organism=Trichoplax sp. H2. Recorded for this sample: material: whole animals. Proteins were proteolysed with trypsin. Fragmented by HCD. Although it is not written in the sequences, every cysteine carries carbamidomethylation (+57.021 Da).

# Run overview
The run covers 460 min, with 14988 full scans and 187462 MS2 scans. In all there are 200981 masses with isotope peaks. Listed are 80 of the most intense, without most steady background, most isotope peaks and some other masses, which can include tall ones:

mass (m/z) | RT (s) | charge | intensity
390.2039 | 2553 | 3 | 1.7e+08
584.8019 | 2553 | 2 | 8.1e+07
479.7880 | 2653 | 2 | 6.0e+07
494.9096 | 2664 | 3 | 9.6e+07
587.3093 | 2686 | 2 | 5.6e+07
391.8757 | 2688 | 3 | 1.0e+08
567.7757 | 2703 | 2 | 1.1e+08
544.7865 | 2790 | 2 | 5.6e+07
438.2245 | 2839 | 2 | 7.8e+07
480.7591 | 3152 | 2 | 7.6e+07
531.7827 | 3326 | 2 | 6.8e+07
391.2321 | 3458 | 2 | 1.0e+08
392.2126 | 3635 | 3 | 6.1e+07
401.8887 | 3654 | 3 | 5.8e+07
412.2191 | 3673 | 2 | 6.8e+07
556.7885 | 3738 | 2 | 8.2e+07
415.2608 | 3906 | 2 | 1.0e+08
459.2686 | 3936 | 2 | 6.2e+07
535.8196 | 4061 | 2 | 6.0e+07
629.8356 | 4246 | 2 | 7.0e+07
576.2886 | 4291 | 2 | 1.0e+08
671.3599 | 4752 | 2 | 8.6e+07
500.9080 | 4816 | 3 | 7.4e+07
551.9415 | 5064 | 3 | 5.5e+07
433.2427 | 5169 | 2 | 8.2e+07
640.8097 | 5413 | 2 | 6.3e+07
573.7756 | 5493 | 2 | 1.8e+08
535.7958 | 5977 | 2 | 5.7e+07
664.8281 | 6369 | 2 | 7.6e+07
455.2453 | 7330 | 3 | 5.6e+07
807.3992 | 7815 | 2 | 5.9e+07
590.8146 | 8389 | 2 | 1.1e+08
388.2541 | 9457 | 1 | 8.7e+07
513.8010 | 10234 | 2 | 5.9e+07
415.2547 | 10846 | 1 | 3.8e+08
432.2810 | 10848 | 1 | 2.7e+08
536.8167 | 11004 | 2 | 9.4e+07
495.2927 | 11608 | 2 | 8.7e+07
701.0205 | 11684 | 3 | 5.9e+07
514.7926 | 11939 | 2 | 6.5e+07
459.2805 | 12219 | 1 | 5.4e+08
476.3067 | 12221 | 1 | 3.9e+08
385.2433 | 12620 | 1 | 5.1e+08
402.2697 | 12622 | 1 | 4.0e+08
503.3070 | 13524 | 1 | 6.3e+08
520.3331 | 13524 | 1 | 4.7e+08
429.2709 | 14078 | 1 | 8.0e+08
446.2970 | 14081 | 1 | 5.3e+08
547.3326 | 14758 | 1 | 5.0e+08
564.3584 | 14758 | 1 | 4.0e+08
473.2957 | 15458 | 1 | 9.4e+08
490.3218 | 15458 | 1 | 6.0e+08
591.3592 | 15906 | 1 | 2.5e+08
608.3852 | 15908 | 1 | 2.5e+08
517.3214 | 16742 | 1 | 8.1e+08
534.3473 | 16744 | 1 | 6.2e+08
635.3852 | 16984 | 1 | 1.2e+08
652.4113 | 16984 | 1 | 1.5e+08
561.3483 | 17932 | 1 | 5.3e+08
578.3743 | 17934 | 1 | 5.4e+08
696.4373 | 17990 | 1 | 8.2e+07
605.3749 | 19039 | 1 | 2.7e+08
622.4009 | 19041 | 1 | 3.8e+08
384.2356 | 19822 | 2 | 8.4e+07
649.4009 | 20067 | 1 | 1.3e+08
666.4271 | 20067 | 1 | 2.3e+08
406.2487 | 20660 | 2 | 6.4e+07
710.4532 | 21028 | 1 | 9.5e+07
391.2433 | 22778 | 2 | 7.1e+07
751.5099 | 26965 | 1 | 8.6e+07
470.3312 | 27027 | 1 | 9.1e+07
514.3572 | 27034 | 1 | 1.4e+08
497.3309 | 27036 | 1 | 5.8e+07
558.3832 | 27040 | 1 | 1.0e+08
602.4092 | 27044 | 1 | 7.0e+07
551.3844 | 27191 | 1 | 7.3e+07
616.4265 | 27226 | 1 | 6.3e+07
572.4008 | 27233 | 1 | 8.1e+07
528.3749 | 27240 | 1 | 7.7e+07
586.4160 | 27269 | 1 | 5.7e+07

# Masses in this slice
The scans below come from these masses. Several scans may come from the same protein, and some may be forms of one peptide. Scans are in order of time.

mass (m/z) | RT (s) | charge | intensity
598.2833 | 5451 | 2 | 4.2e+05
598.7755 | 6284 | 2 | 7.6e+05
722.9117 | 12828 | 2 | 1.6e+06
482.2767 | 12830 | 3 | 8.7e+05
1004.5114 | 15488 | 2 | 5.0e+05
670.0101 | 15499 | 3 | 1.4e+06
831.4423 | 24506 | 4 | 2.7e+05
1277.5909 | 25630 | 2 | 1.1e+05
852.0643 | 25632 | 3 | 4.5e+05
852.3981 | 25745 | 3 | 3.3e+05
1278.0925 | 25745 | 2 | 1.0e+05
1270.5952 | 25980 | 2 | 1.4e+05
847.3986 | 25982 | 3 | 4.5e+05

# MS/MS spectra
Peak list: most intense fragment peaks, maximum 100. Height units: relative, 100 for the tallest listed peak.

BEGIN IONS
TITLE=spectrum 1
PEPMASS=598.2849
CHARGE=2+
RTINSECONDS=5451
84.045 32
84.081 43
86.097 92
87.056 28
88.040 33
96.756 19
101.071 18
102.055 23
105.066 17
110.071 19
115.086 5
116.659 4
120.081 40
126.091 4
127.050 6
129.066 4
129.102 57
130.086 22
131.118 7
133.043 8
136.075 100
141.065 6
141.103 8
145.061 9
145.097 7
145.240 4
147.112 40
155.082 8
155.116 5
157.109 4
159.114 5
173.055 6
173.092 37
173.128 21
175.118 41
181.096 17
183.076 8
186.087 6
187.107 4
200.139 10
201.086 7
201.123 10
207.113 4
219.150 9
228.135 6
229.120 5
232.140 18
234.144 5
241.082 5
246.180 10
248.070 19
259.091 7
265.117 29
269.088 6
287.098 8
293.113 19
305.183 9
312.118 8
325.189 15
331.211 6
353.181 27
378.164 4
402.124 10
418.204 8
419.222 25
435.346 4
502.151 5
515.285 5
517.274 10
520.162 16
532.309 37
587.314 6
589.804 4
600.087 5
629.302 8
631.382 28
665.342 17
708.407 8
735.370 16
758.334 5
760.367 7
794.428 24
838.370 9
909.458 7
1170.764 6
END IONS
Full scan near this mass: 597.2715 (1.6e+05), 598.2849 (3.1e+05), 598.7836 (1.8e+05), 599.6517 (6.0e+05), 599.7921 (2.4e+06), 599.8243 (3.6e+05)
Rank 1: DGNDYVINGTK
ID confidence: near certain, 99%
Protein: Short/branched chain specific acyl-CoA dehydrogenase, mitochondrial (TRIADDRAFT_19851, B3RK82, Trichoplax adhaerens)
Fragment matches: 84.081: immonium K-17, 86.097: immonium L/I, 87.056: immonium N, 88.040: a(1), 129.102: y(1)-18, 130.086: y(1)-17, 136.075: immonium Y, 145.061: a(2), 147.112: y(1), 173.055: b(2), 269.088: b(3)-18, 287.098: b(3), 305.183: y(3), 378.164: int(DYV), 402.124: b(4), 419.222: y(4), 515.285: y(5)-17, 532.309: y(5), 631.382: y(6), 794.428: y(7), 909.458: y(8)

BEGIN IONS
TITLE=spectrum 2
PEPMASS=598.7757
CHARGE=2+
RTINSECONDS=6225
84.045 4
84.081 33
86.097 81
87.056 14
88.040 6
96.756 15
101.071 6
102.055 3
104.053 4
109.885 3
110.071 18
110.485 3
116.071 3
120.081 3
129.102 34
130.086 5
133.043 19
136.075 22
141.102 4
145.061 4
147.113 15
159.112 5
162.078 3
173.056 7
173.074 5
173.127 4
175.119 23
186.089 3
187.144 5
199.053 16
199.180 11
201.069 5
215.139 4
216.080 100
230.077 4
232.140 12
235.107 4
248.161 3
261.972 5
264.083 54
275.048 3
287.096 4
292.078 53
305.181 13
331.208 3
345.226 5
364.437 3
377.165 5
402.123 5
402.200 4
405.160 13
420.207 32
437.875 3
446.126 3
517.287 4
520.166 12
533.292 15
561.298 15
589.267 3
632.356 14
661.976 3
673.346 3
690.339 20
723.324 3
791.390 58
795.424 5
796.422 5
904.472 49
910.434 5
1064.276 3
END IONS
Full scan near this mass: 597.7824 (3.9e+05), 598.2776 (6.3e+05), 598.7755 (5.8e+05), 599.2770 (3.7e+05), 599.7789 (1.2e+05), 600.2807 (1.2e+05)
Compared with scan 1, the neutral mass is about 0.98 Da heavier. Shared peaks include that scan's b(2), b(3), b(4), y(1) and y(3). Shifted by that mass: scan 1's y(4) to 420.207, y(5) to 533.292, y(6) to 632.356, y(7) to 795.424, y(8) to 910.434.
Rank 1: DGNDYVIN(+0.98)GTK
ID confidence: near certain, 99%
Protein: Short/branched chain specific acyl-CoA dehydrogenase, mitochondrial (TRIADDRAFT_19851, B3RK82, Trichoplax adhaerens)
Fragment matches: 84.081: immonium K-17, 86.097: immonium L/I, 87.056: immonium N, 88.040: a(1), 129.102: y(1)-18, 130.086: y(1)-17, 136.075: immonium Y, 145.061: a(2), 147.113: y(1), 173.056: b(2), 248.161: y(2), 287.096: b(3), 305.181: y(3), 402.123: b(4), 402.200: y(4)-18, 420.207: y(4), 533.292: y(5), 632.356: y(6), 795.424: y(7), 796.422: y(7) 13C, 910.434: y(8)

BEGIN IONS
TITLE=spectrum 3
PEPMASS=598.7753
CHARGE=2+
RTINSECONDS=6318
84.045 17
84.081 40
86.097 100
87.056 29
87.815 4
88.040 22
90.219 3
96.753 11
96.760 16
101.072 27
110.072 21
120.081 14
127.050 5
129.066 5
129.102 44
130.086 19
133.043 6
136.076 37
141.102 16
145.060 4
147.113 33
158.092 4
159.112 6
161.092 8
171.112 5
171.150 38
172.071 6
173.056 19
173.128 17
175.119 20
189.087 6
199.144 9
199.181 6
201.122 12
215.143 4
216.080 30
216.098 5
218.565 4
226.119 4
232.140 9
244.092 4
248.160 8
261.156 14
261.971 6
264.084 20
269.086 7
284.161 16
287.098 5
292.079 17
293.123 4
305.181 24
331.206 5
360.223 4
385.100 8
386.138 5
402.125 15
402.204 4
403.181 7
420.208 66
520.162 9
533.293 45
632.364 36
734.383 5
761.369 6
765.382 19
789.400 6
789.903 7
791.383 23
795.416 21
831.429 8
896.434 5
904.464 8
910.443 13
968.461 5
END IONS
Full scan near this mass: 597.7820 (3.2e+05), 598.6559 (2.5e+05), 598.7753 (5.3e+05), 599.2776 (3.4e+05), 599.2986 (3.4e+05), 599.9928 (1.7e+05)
The same precursor as scan 2, but 2 min later. The peaks in common include scan 2's y(1), y(2), y(3), y(4), y(5), y(6), y(7) and y(8).
Rank 1: DGNDYVIN(+0.98)GTK
ID confidence: near certain, 99%
Protein: Short/branched chain specific acyl-CoA dehydrogenase, mitochondrial (TRIADDRAFT_19851, B3RK82, Trichoplax adhaerens)
Fragment matches: 84.081: immonium K-17, 86.097: immonium L/I, 87.056: immonium N, 88.040: a(1), 129.102: y(1)-18, 130.086: y(1)-17, 136.076: immonium Y, 145.060: a(2), 147.113: y(1), 172.071: int(GN), 173.056: b(2), 248.160: y(2), 269.086: b(3)-18, 287.098: b(3), 305.181: y(3), 385.100: b(4)-17, 402.125: b(4), 402.204: y(4)-18, 403.181: y(4)-17, 420.208: y(4), 533.293: y(5), 632.364: y(6), 795.416: y(7), 910.443: y(8)

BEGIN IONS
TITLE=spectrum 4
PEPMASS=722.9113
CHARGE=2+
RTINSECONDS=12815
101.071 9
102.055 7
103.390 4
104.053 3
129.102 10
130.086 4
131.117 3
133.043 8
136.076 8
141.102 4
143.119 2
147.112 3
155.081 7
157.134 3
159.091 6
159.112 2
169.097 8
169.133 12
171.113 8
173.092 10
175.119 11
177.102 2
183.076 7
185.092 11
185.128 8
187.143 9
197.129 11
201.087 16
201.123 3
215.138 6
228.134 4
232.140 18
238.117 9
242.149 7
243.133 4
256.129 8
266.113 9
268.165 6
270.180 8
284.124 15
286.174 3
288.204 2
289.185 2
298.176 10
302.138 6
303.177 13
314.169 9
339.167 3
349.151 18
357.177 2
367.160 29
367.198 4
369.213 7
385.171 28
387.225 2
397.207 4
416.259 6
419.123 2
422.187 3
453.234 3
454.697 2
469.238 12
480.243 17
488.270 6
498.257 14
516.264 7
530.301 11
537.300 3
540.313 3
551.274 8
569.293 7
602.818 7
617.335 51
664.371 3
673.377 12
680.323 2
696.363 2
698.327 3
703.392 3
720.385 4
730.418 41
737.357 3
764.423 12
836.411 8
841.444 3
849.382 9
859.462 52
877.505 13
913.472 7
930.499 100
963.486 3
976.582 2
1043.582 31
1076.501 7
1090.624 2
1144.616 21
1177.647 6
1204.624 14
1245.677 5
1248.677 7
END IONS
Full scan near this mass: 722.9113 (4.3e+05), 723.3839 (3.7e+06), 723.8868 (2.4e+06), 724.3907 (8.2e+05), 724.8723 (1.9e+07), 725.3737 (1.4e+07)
Rank 1: VPASNVIGGIGLGYK
ID confidence: very likely, 90%
Protein: Short/branched chain specific acyl-CoA dehydrogenase, mitochondrial (TRIADDRAFT_19851, B3RK82, Trichoplax adhaerens)
Fragment matches: 129.102: y(1)-18, 130.086: y(1)-17, 136.076: immonium Y, 147.112: y(1), 169.133: a(2), 197.129: b(2), 268.165: b(3), 367.198: y(3), 469.238: b(5), 537.300: y(5), 551.274: b(6)-17, 664.371: b(7)-17, 673.377: y(14)^2+, 764.423: y(8), 877.505: y(9), 976.582: y(10), 1090.624: y(11), 1177.647: y(12), 1248.677: y(13)
Probably co-isolated: EATTLAEISNLAGR, charge 2, m/z 723.38; its peaks: 175.119: y(1), 201.087: b(2), 232.140: y(2), 303.177: y(3), 416.259: y(4), 516.264: b(5), 530.301: y(5), 617.335: y(6), 730.418: y(7), 859.462: y(8), 930.499: y(9), 1043.582: y(10), 1245.677: y(12)

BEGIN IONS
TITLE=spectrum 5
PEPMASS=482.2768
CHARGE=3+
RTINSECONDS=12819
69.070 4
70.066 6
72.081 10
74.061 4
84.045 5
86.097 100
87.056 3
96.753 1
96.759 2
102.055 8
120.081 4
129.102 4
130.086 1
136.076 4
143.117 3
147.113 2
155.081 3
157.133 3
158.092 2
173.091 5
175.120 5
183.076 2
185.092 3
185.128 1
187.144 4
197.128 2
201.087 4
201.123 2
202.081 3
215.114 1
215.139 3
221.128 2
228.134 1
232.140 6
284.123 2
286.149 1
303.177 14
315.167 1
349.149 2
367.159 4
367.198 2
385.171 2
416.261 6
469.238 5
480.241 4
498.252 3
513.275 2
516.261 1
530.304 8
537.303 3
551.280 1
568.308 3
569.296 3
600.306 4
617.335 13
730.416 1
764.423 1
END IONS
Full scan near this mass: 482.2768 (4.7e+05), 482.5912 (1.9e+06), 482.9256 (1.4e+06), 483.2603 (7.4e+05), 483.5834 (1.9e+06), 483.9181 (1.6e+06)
The same neutral mass as scan 4, in a different charge state and at about the same time. The peaks in common include scan 4's b(2), b(5), y(1), y(3), y(5) and y(8).
Rank 1: VPASNVIGGIGLGYK
ID confidence: near certain, 99%
Protein: Short/branched chain specific acyl-CoA dehydrogenase, mitochondrial (TRIADDRAFT_19851, B3RK82, Trichoplax adhaerens)
Fragment matches: 70.066: immonium P, 72.081: immonium V, 74.061: y(1)^2+, 86.097: immonium L/I, 87.056: immonium N, 129.102: y(1)-18, 130.086: y(1)-17, 136.076: immonium Y, 147.113: y(1), 197.128: b(2), 202.081: int(SN), 228.134: int(IGG), 367.198: y(3), 469.238: b(5), 537.303: y(5), 551.280: b(6)-17, 568.308: b(6), 764.423: y(8)
Probably co-isolated: EATTLAEISNLAGR, charge 3, m/z 482.59; its peaks: 175.120: y(1), 201.087: b(2), 232.140: y(2), 303.177: y(3), 416.261: y(4), 530.304: y(5), 617.335: y(6), 730.416: y(7)

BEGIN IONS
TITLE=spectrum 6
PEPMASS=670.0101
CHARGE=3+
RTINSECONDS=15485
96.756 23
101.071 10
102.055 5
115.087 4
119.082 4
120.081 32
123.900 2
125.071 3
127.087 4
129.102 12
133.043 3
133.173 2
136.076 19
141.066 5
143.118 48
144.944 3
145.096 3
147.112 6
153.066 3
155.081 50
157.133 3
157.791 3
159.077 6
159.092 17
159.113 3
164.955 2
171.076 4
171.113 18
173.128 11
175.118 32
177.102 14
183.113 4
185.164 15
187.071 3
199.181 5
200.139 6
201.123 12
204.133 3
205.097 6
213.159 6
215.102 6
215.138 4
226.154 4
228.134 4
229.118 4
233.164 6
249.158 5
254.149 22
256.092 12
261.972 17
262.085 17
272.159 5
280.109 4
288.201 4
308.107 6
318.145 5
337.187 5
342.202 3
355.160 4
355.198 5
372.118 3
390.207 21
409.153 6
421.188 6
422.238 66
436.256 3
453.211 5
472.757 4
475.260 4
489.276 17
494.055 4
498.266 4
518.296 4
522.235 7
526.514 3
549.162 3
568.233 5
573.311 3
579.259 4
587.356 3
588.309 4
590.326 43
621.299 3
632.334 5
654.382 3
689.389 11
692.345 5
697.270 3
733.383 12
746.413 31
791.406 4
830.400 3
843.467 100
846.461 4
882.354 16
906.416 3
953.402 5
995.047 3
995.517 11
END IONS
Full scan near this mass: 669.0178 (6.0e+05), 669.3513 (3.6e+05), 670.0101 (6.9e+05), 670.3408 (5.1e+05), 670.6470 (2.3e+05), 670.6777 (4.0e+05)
Rank 1: GITCFIVDASTPGVTVSQR
ID confidence: near certain, 99%
Protein: Short/branched chain specific acyl-CoA dehydrogenase, mitochondrial (TRIADDRAFT_19851, B3RK82, Trichoplax adhaerens)
Fragment matches: 101.071: immonium Q, 120.081: immonium F, 127.087: int(PG-28), 133.043: immonium C(cam), 141.066: int(AS-18), 143.118: a(2), 155.081: int(PG), 159.077: int(AS), 171.113: b(2), 173.128: int(VT-28), 175.118: y(1), 183.113: int(VT-18), 185.164: int(IV-28), 187.071: int(DA), 201.123: int(VT), 213.159: int(IV), 215.102: int(VD), 215.138: int(IT), 254.149: b(3)-18, 262.085: int(TC), 272.159: b(3), 280.109: int(CF-28), 308.107: int(CF), 355.198: int(TPGV), 390.207: y(3), 409.153: int(TCF), 421.188: int(CFI), 422.238: y(8)^2+, 472.757: y(9)^2+, 489.276: y(4), 522.235: int(ITCF), 579.259: b(5), 590.326: y(5), 689.389: y(6), 692.345: b(6), 746.413: y(7), 791.406: b(7), 843.467: y(8)

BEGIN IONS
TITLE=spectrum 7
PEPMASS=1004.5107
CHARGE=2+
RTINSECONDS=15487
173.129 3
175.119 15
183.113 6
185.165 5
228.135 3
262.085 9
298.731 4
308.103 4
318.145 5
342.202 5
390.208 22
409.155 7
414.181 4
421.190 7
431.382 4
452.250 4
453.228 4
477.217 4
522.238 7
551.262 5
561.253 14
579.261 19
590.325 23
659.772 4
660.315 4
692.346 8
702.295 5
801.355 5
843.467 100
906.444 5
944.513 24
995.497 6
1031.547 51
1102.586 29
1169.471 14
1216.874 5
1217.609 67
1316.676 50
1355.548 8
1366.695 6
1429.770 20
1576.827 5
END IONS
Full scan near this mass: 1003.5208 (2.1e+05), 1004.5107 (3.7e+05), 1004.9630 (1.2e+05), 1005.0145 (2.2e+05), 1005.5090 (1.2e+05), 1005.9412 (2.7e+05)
The same neutral mass as scan 6, in a different charge state and at about the same time. Recurring here: scan 6's b(5), b(6), y(1), y(3), y(5) and y(8).
Rank 1: GITCFIVDASTPGVTVSQR
ID confidence: near certain, 99%
Protein: Short/branched chain specific acyl-CoA dehydrogenase, mitochondrial (TRIADDRAFT_19851, B3RK82, Trichoplax adhaerens)
Fragment matches: 175.119: y(1), 262.085: int(TC), 390.208: y(3), 409.155: int(TCF), 414.181: b(4)-18, 421.190: int(CFI), 522.238: int(ITCF), 551.262: a(5), 561.253: b(5)-18, 579.261: b(5), 590.325: y(5), 692.346: b(6), 843.467: y(8), 906.444: b(8), 944.513: y(9), 995.497: precursor-18^2+, 1031.547: y(10), 1102.586: y(11), 1217.609: y(12), 1316.676: y(13), 1429.770: y(14), 1576.827: y(15)

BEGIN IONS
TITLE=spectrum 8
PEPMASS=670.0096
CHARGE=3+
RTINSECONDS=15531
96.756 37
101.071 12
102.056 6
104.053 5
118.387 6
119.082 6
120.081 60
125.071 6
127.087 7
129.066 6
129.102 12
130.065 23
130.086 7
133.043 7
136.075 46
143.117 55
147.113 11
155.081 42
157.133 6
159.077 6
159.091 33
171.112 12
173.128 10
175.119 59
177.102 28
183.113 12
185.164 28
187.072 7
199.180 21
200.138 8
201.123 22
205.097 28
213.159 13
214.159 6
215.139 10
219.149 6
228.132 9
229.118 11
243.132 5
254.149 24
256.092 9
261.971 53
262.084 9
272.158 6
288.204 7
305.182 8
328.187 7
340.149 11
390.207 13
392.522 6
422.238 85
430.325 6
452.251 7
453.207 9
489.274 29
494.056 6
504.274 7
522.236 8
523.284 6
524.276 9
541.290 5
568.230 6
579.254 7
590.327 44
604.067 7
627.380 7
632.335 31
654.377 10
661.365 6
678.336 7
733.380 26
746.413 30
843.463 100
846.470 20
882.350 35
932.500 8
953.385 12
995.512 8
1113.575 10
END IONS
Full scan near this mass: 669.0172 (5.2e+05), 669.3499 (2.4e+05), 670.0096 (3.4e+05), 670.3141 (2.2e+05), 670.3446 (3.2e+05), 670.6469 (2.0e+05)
Same neutral mass as scan 7, at another charge. Shared peaks include scan 7's b(5), y(1), y(3), y(5) and y(8).
Rank 1: GITCFIVDASTPGVTVSQR
ID confidence: near certain, 99%
Protein: Short/branched chain specific acyl-CoA dehydrogenase, mitochondrial (TRIADDRAFT_19851, B3RK82, Trichoplax adhaerens)
Fragment matches: 101.071: immonium Q, 120.081: immonium F, 133.043: immonium C(cam), 143.117: a(2), 171.112: b(2), 175.119: y(1), 254.149: b(3)-18, 272.158: b(3), 328.187: int(IVD), 390.207: y(3), 422.238: y(8)^2+, 489.274: y(4), 522.236: int(ITCF), 579.254: b(5), 590.327: y(5), 746.413: y(7), 843.463: y(8)

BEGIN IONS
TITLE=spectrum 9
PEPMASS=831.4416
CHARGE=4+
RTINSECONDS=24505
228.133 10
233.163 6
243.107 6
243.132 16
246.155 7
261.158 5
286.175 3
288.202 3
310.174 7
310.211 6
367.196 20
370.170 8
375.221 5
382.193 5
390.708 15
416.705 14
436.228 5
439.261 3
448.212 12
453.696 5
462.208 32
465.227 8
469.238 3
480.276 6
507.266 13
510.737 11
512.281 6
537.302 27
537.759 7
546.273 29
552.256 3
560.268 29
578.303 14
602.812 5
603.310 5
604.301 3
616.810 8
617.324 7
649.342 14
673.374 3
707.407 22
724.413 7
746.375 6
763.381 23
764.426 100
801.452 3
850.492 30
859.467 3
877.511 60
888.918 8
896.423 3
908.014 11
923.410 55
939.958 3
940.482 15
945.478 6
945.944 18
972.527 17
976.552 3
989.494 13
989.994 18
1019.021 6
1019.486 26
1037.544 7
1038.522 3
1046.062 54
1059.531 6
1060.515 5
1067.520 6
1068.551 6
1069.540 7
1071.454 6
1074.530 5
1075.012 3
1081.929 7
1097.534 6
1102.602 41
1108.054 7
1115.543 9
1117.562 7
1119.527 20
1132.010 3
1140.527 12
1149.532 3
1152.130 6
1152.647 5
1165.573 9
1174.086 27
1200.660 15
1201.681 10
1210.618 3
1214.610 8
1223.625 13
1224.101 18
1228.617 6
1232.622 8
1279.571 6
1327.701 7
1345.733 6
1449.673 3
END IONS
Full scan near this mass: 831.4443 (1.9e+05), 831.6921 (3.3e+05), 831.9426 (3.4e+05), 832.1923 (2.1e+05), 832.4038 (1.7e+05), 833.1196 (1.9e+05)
Compared with scan 5, the neutral mass is about 1877.93 Da heavier. Shared peaks include that scan's y(3), y(5) and y(8).
Rank 1: LGQHAAANCPVIFEDVRVPASNVIGGIGLGYK
ID confidence: near certain, 99%
Protein: Short/branched chain specific acyl-CoA dehydrogenase, mitochondrial (TRIADDRAFT_19851, B3RK82, Trichoplax adhaerens)
Fragment matches: 228.133: int(IGG), 233.163: int(IF-28), 261.158: int(IF), 310.174: y(2), 310.211: int(PVI), 367.196: y(3), 370.170: int(PASN), 382.193: b(8)^2+, 436.228: b(4), 439.261: y(9)^2+, 453.696: b(9)-17^2+, 462.208: b(9)^2+, 469.238: int(PASNV), 480.276: y(4), 507.266: b(5), 510.737: b(10)^2+, 537.302: y(5), 560.268: b(11)^2+, 578.303: b(6), 616.810: b(12)^2+, 649.342: b(7), 673.374: y(14)^2+, 707.407: y(7), 763.381: b(8), 764.426: y(8), 850.492: y(17)^2+, 877.511: y(9), 908.014: y(18)^2+, 923.410: b(9), 939.958: b(17)^2+, 972.527: y(19)^2+, 989.494: b(18)^2+, 989.994: b(18)^2+ 13C, 1037.544: y(20)-17^2+, 1046.062: y(20)^2+, 1059.531: b(31)^3+, 1102.602: y(21)^2+, 1108.054: b(21)-18^2+, 1119.527: b(11), 1152.130: y(22)^2+, 1165.573: b(22)-17^2+, 1174.086: b(22)^2+, 1200.660: y(23)^2+, 1214.610: b(12)-18, 1223.625: b(23)^2+, 1232.622: b(12), 1345.733: y(14)

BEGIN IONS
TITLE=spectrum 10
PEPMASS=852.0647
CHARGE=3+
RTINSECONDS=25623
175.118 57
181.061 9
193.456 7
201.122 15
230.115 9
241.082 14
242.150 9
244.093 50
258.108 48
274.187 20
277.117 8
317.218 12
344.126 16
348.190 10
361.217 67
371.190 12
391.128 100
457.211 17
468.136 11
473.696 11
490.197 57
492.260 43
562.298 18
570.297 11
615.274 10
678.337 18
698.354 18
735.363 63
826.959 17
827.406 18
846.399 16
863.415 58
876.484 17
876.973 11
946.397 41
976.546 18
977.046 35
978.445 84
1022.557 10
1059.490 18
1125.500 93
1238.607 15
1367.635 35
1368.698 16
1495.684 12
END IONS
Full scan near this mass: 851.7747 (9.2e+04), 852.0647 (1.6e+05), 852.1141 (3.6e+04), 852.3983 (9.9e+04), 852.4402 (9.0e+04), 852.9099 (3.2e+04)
Rank 1: NEM(+15.99)VPMDLIQELFDQGWMSVR
ID confidence: near certain, 99%
Protein: Short/branched chain specific acyl-CoA dehydrogenase, mitochondrial (TRIADDRAFT_19851, B3RK82, Trichoplax adhaerens)
Fragment matches: 175.118: y(1), 230.115: int(QE-28), 242.150: int(IQ), 244.093: b(2), 258.108: int(QE), 274.187: y(2), 344.126: int(PMD), 361.217: y(3), 371.190: int(IQE), 391.128: b(3), 457.211: int(PMDL), 490.197: b(4), 492.260: y(4), 570.297: int(PMDLI), 678.337: y(5), 698.354: int(PMDLIQ), 735.363: y(6), 846.399: precursor-17^3+, 863.415: y(7), 946.397: b(8), 978.445: y(8), 1059.490: b(9), 1125.500: y(9), 1238.607: y(10), 1367.635: y(11), 1495.684: y(12)

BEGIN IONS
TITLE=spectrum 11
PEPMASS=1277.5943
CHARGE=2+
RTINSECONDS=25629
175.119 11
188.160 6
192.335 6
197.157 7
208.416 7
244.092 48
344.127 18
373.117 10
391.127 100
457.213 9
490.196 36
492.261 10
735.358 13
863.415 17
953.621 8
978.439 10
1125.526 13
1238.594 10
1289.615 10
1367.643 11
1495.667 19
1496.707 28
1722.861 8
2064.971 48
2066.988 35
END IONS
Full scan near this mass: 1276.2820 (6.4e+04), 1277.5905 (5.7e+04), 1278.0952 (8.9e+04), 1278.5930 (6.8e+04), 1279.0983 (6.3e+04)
Same neutral mass as scan 10, in a different charge state and at about the same time. Shared peaks include that scan's b(4), y(1), y(4), y(6), y(7), y(8), y(10) and y(11).
Rank 1: NEM(+15.99)VPMDLIQELFDQGWMSVR
ID confidence: near certain, 99%
Protein: Short/branched chain specific acyl-CoA dehydrogenase, mitochondrial (TRIADDRAFT_19851, B3RK82, Trichoplax adhaerens)
Fragment matches: 175.119: y(1), 244.092: b(2), 344.127: int(PMD), 373.117: b(3)-18, 391.127: b(3), 457.213: int(PMDL), 490.196: b(4), 492.261: y(4), 735.358: y(6), 863.415: y(7), 978.439: y(8), 1125.526: y(9), 1238.594: y(10), 1367.643: y(11), 2064.971: y(17)

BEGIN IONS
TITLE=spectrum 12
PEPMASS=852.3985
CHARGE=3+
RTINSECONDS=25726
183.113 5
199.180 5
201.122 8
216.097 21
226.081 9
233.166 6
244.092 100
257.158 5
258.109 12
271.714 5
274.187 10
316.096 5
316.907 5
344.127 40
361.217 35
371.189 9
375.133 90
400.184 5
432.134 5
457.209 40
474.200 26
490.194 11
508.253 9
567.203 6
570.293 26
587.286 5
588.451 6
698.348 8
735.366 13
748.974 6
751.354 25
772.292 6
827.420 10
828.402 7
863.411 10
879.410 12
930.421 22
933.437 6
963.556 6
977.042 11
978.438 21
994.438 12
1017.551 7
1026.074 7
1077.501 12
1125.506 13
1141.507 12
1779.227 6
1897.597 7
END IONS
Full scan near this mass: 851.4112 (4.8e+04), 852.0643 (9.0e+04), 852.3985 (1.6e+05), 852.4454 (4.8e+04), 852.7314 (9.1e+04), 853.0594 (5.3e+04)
Rank 1: NEMVPMDLIQELFDQGWM(+15.99)SVR picked at isotope +1
ID confidence: near certain, 98%
Protein: Short/branched chain specific acyl-CoA dehydrogenase, mitochondrial (TRIADDRAFT_19851, B3RK82, Trichoplax adhaerens)
Fragment matches: 216.097: a(2), 226.081: b(2)-18, 244.092: b(2), 257.158: y(2)-17, 258.109: int(QE), 274.187: y(2), 344.127: int(PMD), 361.217: y(3), 371.189: int(IQE), 375.133: b(3), 457.209: int(EMVP), 474.200: b(4), 508.253: y(4), 570.293: int(PMDLI), 698.348: int(PMDLIQ), 751.354: y(6), 879.410: y(7), 994.438: y(8), 1141.507: y(9)

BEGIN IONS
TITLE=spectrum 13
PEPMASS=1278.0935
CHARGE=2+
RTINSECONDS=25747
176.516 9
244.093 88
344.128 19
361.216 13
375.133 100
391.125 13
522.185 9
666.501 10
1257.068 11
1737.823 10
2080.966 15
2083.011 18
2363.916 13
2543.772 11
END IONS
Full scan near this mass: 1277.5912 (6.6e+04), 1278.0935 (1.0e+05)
Rank 1: NEMVPM(+15.99)DLIQELFDQGWMSVR picked at isotope +1
ID confidence: long shot, 35%
Also possible: NEMVPMDLIQELFDQGWM(+15.99)SVR picked at isotope +1 - long shot, 25%; other - toss-up, 40%
Localization is not certain.
Protein: Short/branched chain specific acyl-CoA dehydrogenase, mitochondrial (TRIADDRAFT_19851, B3RK82, Trichoplax adhaerens), if the peptide is right
Fragment matches (top candidate): 244.093: b(2), 361.216: y(3), 375.133: b(3), 2080.966: y(17)

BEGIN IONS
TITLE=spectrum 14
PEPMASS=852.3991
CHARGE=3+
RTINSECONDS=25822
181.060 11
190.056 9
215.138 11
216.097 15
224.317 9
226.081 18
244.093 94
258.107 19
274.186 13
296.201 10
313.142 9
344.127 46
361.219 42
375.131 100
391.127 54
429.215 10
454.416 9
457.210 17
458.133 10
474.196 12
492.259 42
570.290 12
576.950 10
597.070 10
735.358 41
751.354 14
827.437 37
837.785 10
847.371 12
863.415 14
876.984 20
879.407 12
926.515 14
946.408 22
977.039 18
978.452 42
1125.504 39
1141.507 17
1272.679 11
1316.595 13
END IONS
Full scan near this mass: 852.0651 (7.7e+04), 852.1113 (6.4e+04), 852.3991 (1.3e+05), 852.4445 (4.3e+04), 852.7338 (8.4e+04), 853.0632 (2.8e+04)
Rank 1: NEMVPM(+15.99)DLIQELFDQGWMSVR picked at isotope +1
ID confidence: very likely, 95%
Protein: Short/branched chain specific acyl-CoA dehydrogenase, mitochondrial (TRIADDRAFT_19851, B3RK82, Trichoplax adhaerens)
Fragment matches: 216.097: a(2), 226.081: b(2)-18, 244.093: b(2), 258.107: int(QE), 274.186: y(2), 361.219: y(3), 375.131: b(3), 457.210: int(EMVP), 474.196: b(4), 492.259: y(4), 735.358: y(6), 863.415: y(7), 946.408: b(8), 978.452: y(8), 1125.504: y(9), 1316.595: b(11)

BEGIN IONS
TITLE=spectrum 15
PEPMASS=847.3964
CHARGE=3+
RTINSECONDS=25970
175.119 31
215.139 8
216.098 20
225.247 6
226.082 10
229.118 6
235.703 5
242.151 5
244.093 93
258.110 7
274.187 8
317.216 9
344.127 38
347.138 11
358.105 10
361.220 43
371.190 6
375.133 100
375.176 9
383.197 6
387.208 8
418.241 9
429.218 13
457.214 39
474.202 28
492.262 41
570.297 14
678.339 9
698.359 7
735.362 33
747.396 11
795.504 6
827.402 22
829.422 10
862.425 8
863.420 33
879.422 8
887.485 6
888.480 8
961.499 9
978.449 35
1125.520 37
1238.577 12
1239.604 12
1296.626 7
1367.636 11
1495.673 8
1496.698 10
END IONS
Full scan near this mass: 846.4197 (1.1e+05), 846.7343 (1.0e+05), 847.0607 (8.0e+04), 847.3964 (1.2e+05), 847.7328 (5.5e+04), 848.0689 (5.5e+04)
Rank 1: NEMVPMDLIQ(+0.98)ELFDQGWMSVR picked at isotope +1
ID confidence: likely, 65%
Also possible: NEMVPMDLIQELFDQGWMSVR picked at isotope +2 - long shot, 25%
The 1 Da shift has two readings: isotope or deamidation.
Protein: Short/branched chain specific acyl-CoA dehydrogenase, mitochondrial (TRIADDRAFT_19851, B3RK82, Trichoplax adhaerens)
Fragment matches (top candidate): 175.119: y(1), 216.098: a(2), 226.082: b(2)-18, 229.118: int(DL), 244.093: b(2), 274.187: y(2), 344.127: int(PMD), 347.138: a(3), 358.105: b(3)-17, 361.220: y(3), 375.133: b(3), 457.214: int(EMVP), 474.202: b(4), 492.262: y(4), 570.297: int(PMDLI), 678.339: y(5), 735.362: y(6), 863.420: y(7), 978.449: y(8), 1125.520: y(9), 1367.636: y(11)

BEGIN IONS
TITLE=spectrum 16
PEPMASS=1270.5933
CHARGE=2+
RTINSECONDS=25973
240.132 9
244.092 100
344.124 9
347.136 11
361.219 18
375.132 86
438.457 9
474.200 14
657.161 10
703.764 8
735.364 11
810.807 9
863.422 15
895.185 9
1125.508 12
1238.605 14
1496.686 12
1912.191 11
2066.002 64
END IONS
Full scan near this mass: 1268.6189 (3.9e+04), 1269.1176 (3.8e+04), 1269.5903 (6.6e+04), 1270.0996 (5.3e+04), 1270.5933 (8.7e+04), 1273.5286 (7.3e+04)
Rank 1: NEMVPMDLIQ(+0.98)ELFDQGWMSVR picked at isotope +1
ID confidence: very likely, 85%
Also possible: other - long shot, 15%
Protein: Short/branched chain specific acyl-CoA dehydrogenase, mitochondrial (TRIADDRAFT_19851, B3RK82, Trichoplax adhaerens)
Fragment matches: 244.092: b(2), 347.136: a(3), 361.219: y(3), 375.132: b(3), 474.200: b(4), 735.364: y(6), 863.422: y(7), 1125.508: y(9), 1238.605: y(10), 1496.686: y(12), 2066.002: y(17)

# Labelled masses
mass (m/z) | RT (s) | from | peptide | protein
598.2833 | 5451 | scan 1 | DGNDYVINGTK | Short/branched chain specific acyl-CoA dehydrogenase, mitochondrial (B3RK82)
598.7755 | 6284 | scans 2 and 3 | DGNDYVIN(+0.98)GTK | Short/branched chain specific acyl-CoA dehydrogenase, mitochondrial (B3RK82)
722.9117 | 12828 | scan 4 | VPASNVIGGIGLGYK | Short/branched chain specific acyl-CoA dehydrogenase, mitochondrial (B3RK82)
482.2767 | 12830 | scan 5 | VPASNVIGGIGLGYK | Short/branched chain specific acyl-CoA dehydrogenase, mitochondrial (B3RK82)
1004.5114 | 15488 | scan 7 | GITCFIVDASTPGVTVSQR | Short/branched chain specific acyl-CoA dehydrogenase, mitochondrial (B3RK82)
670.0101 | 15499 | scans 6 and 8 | GITCFIVDASTPGVTVSQR | Short/branched chain specific acyl-CoA dehydrogenase, mitochondrial (B3RK82)
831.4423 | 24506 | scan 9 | LGQHAAANCPVIFEDVRVPASNVIGGIGLGYK | Short/branched chain specific acyl-CoA dehydrogenase, mitochondrial (B3RK82)
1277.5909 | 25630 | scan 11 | NEM(+15.99)VPMDLIQELFDQGWMSVR | Short/branched chain specific acyl-CoA dehydrogenase, mitochondrial (B3RK82)
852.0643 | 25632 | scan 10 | NEM(+15.99)VPMDLIQELFDQGWMSVR | Short/branched chain specific acyl-CoA dehydrogenase, mitochondrial (B3RK82)
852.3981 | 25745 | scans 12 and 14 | NEMVPMDLIQELFDQGWM(+15.99)SVR picked at isotope +1 | Short/branched chain specific acyl-CoA dehydrogenase, mitochondrial (B3RK82)
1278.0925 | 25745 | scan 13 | NEMVPM(+15.99)DLIQELFDQGWMSVR picked at isotope +1 (only a guess) | Short/branched chain specific acyl-CoA dehydrogenase, mitochondrial (B3RK82), if the peptide is right
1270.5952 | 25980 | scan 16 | NEMVPMDLIQ(+0.98)ELFDQGWMSVR picked at isotope +1 | Short/branched chain specific acyl-CoA dehydrogenase, mitochondrial (B3RK82)
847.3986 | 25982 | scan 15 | NEMVPMDLIQ(+0.98)ELFDQGWMSVR picked at isotope +1 (uncertain) | Short/branched chain specific acyl-CoA dehydrogenase, mitochondrial (B3RK82)

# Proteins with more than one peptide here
- Scans 1, 2, 3, 4, 5, 6, 7, 8, 9, 10, 11, 12, 14, 15 and 16: 5 peptides of Short/branched chain specific acyl-CoA dehydrogenase, mitochondrial (TRIADDRAFT_19851, B3RK82, Trichoplax adhaerens). These scans cover residues 45-65, 154-164, 190-208 and 212-243 of its 392 residues. Scan 13 may belong here too.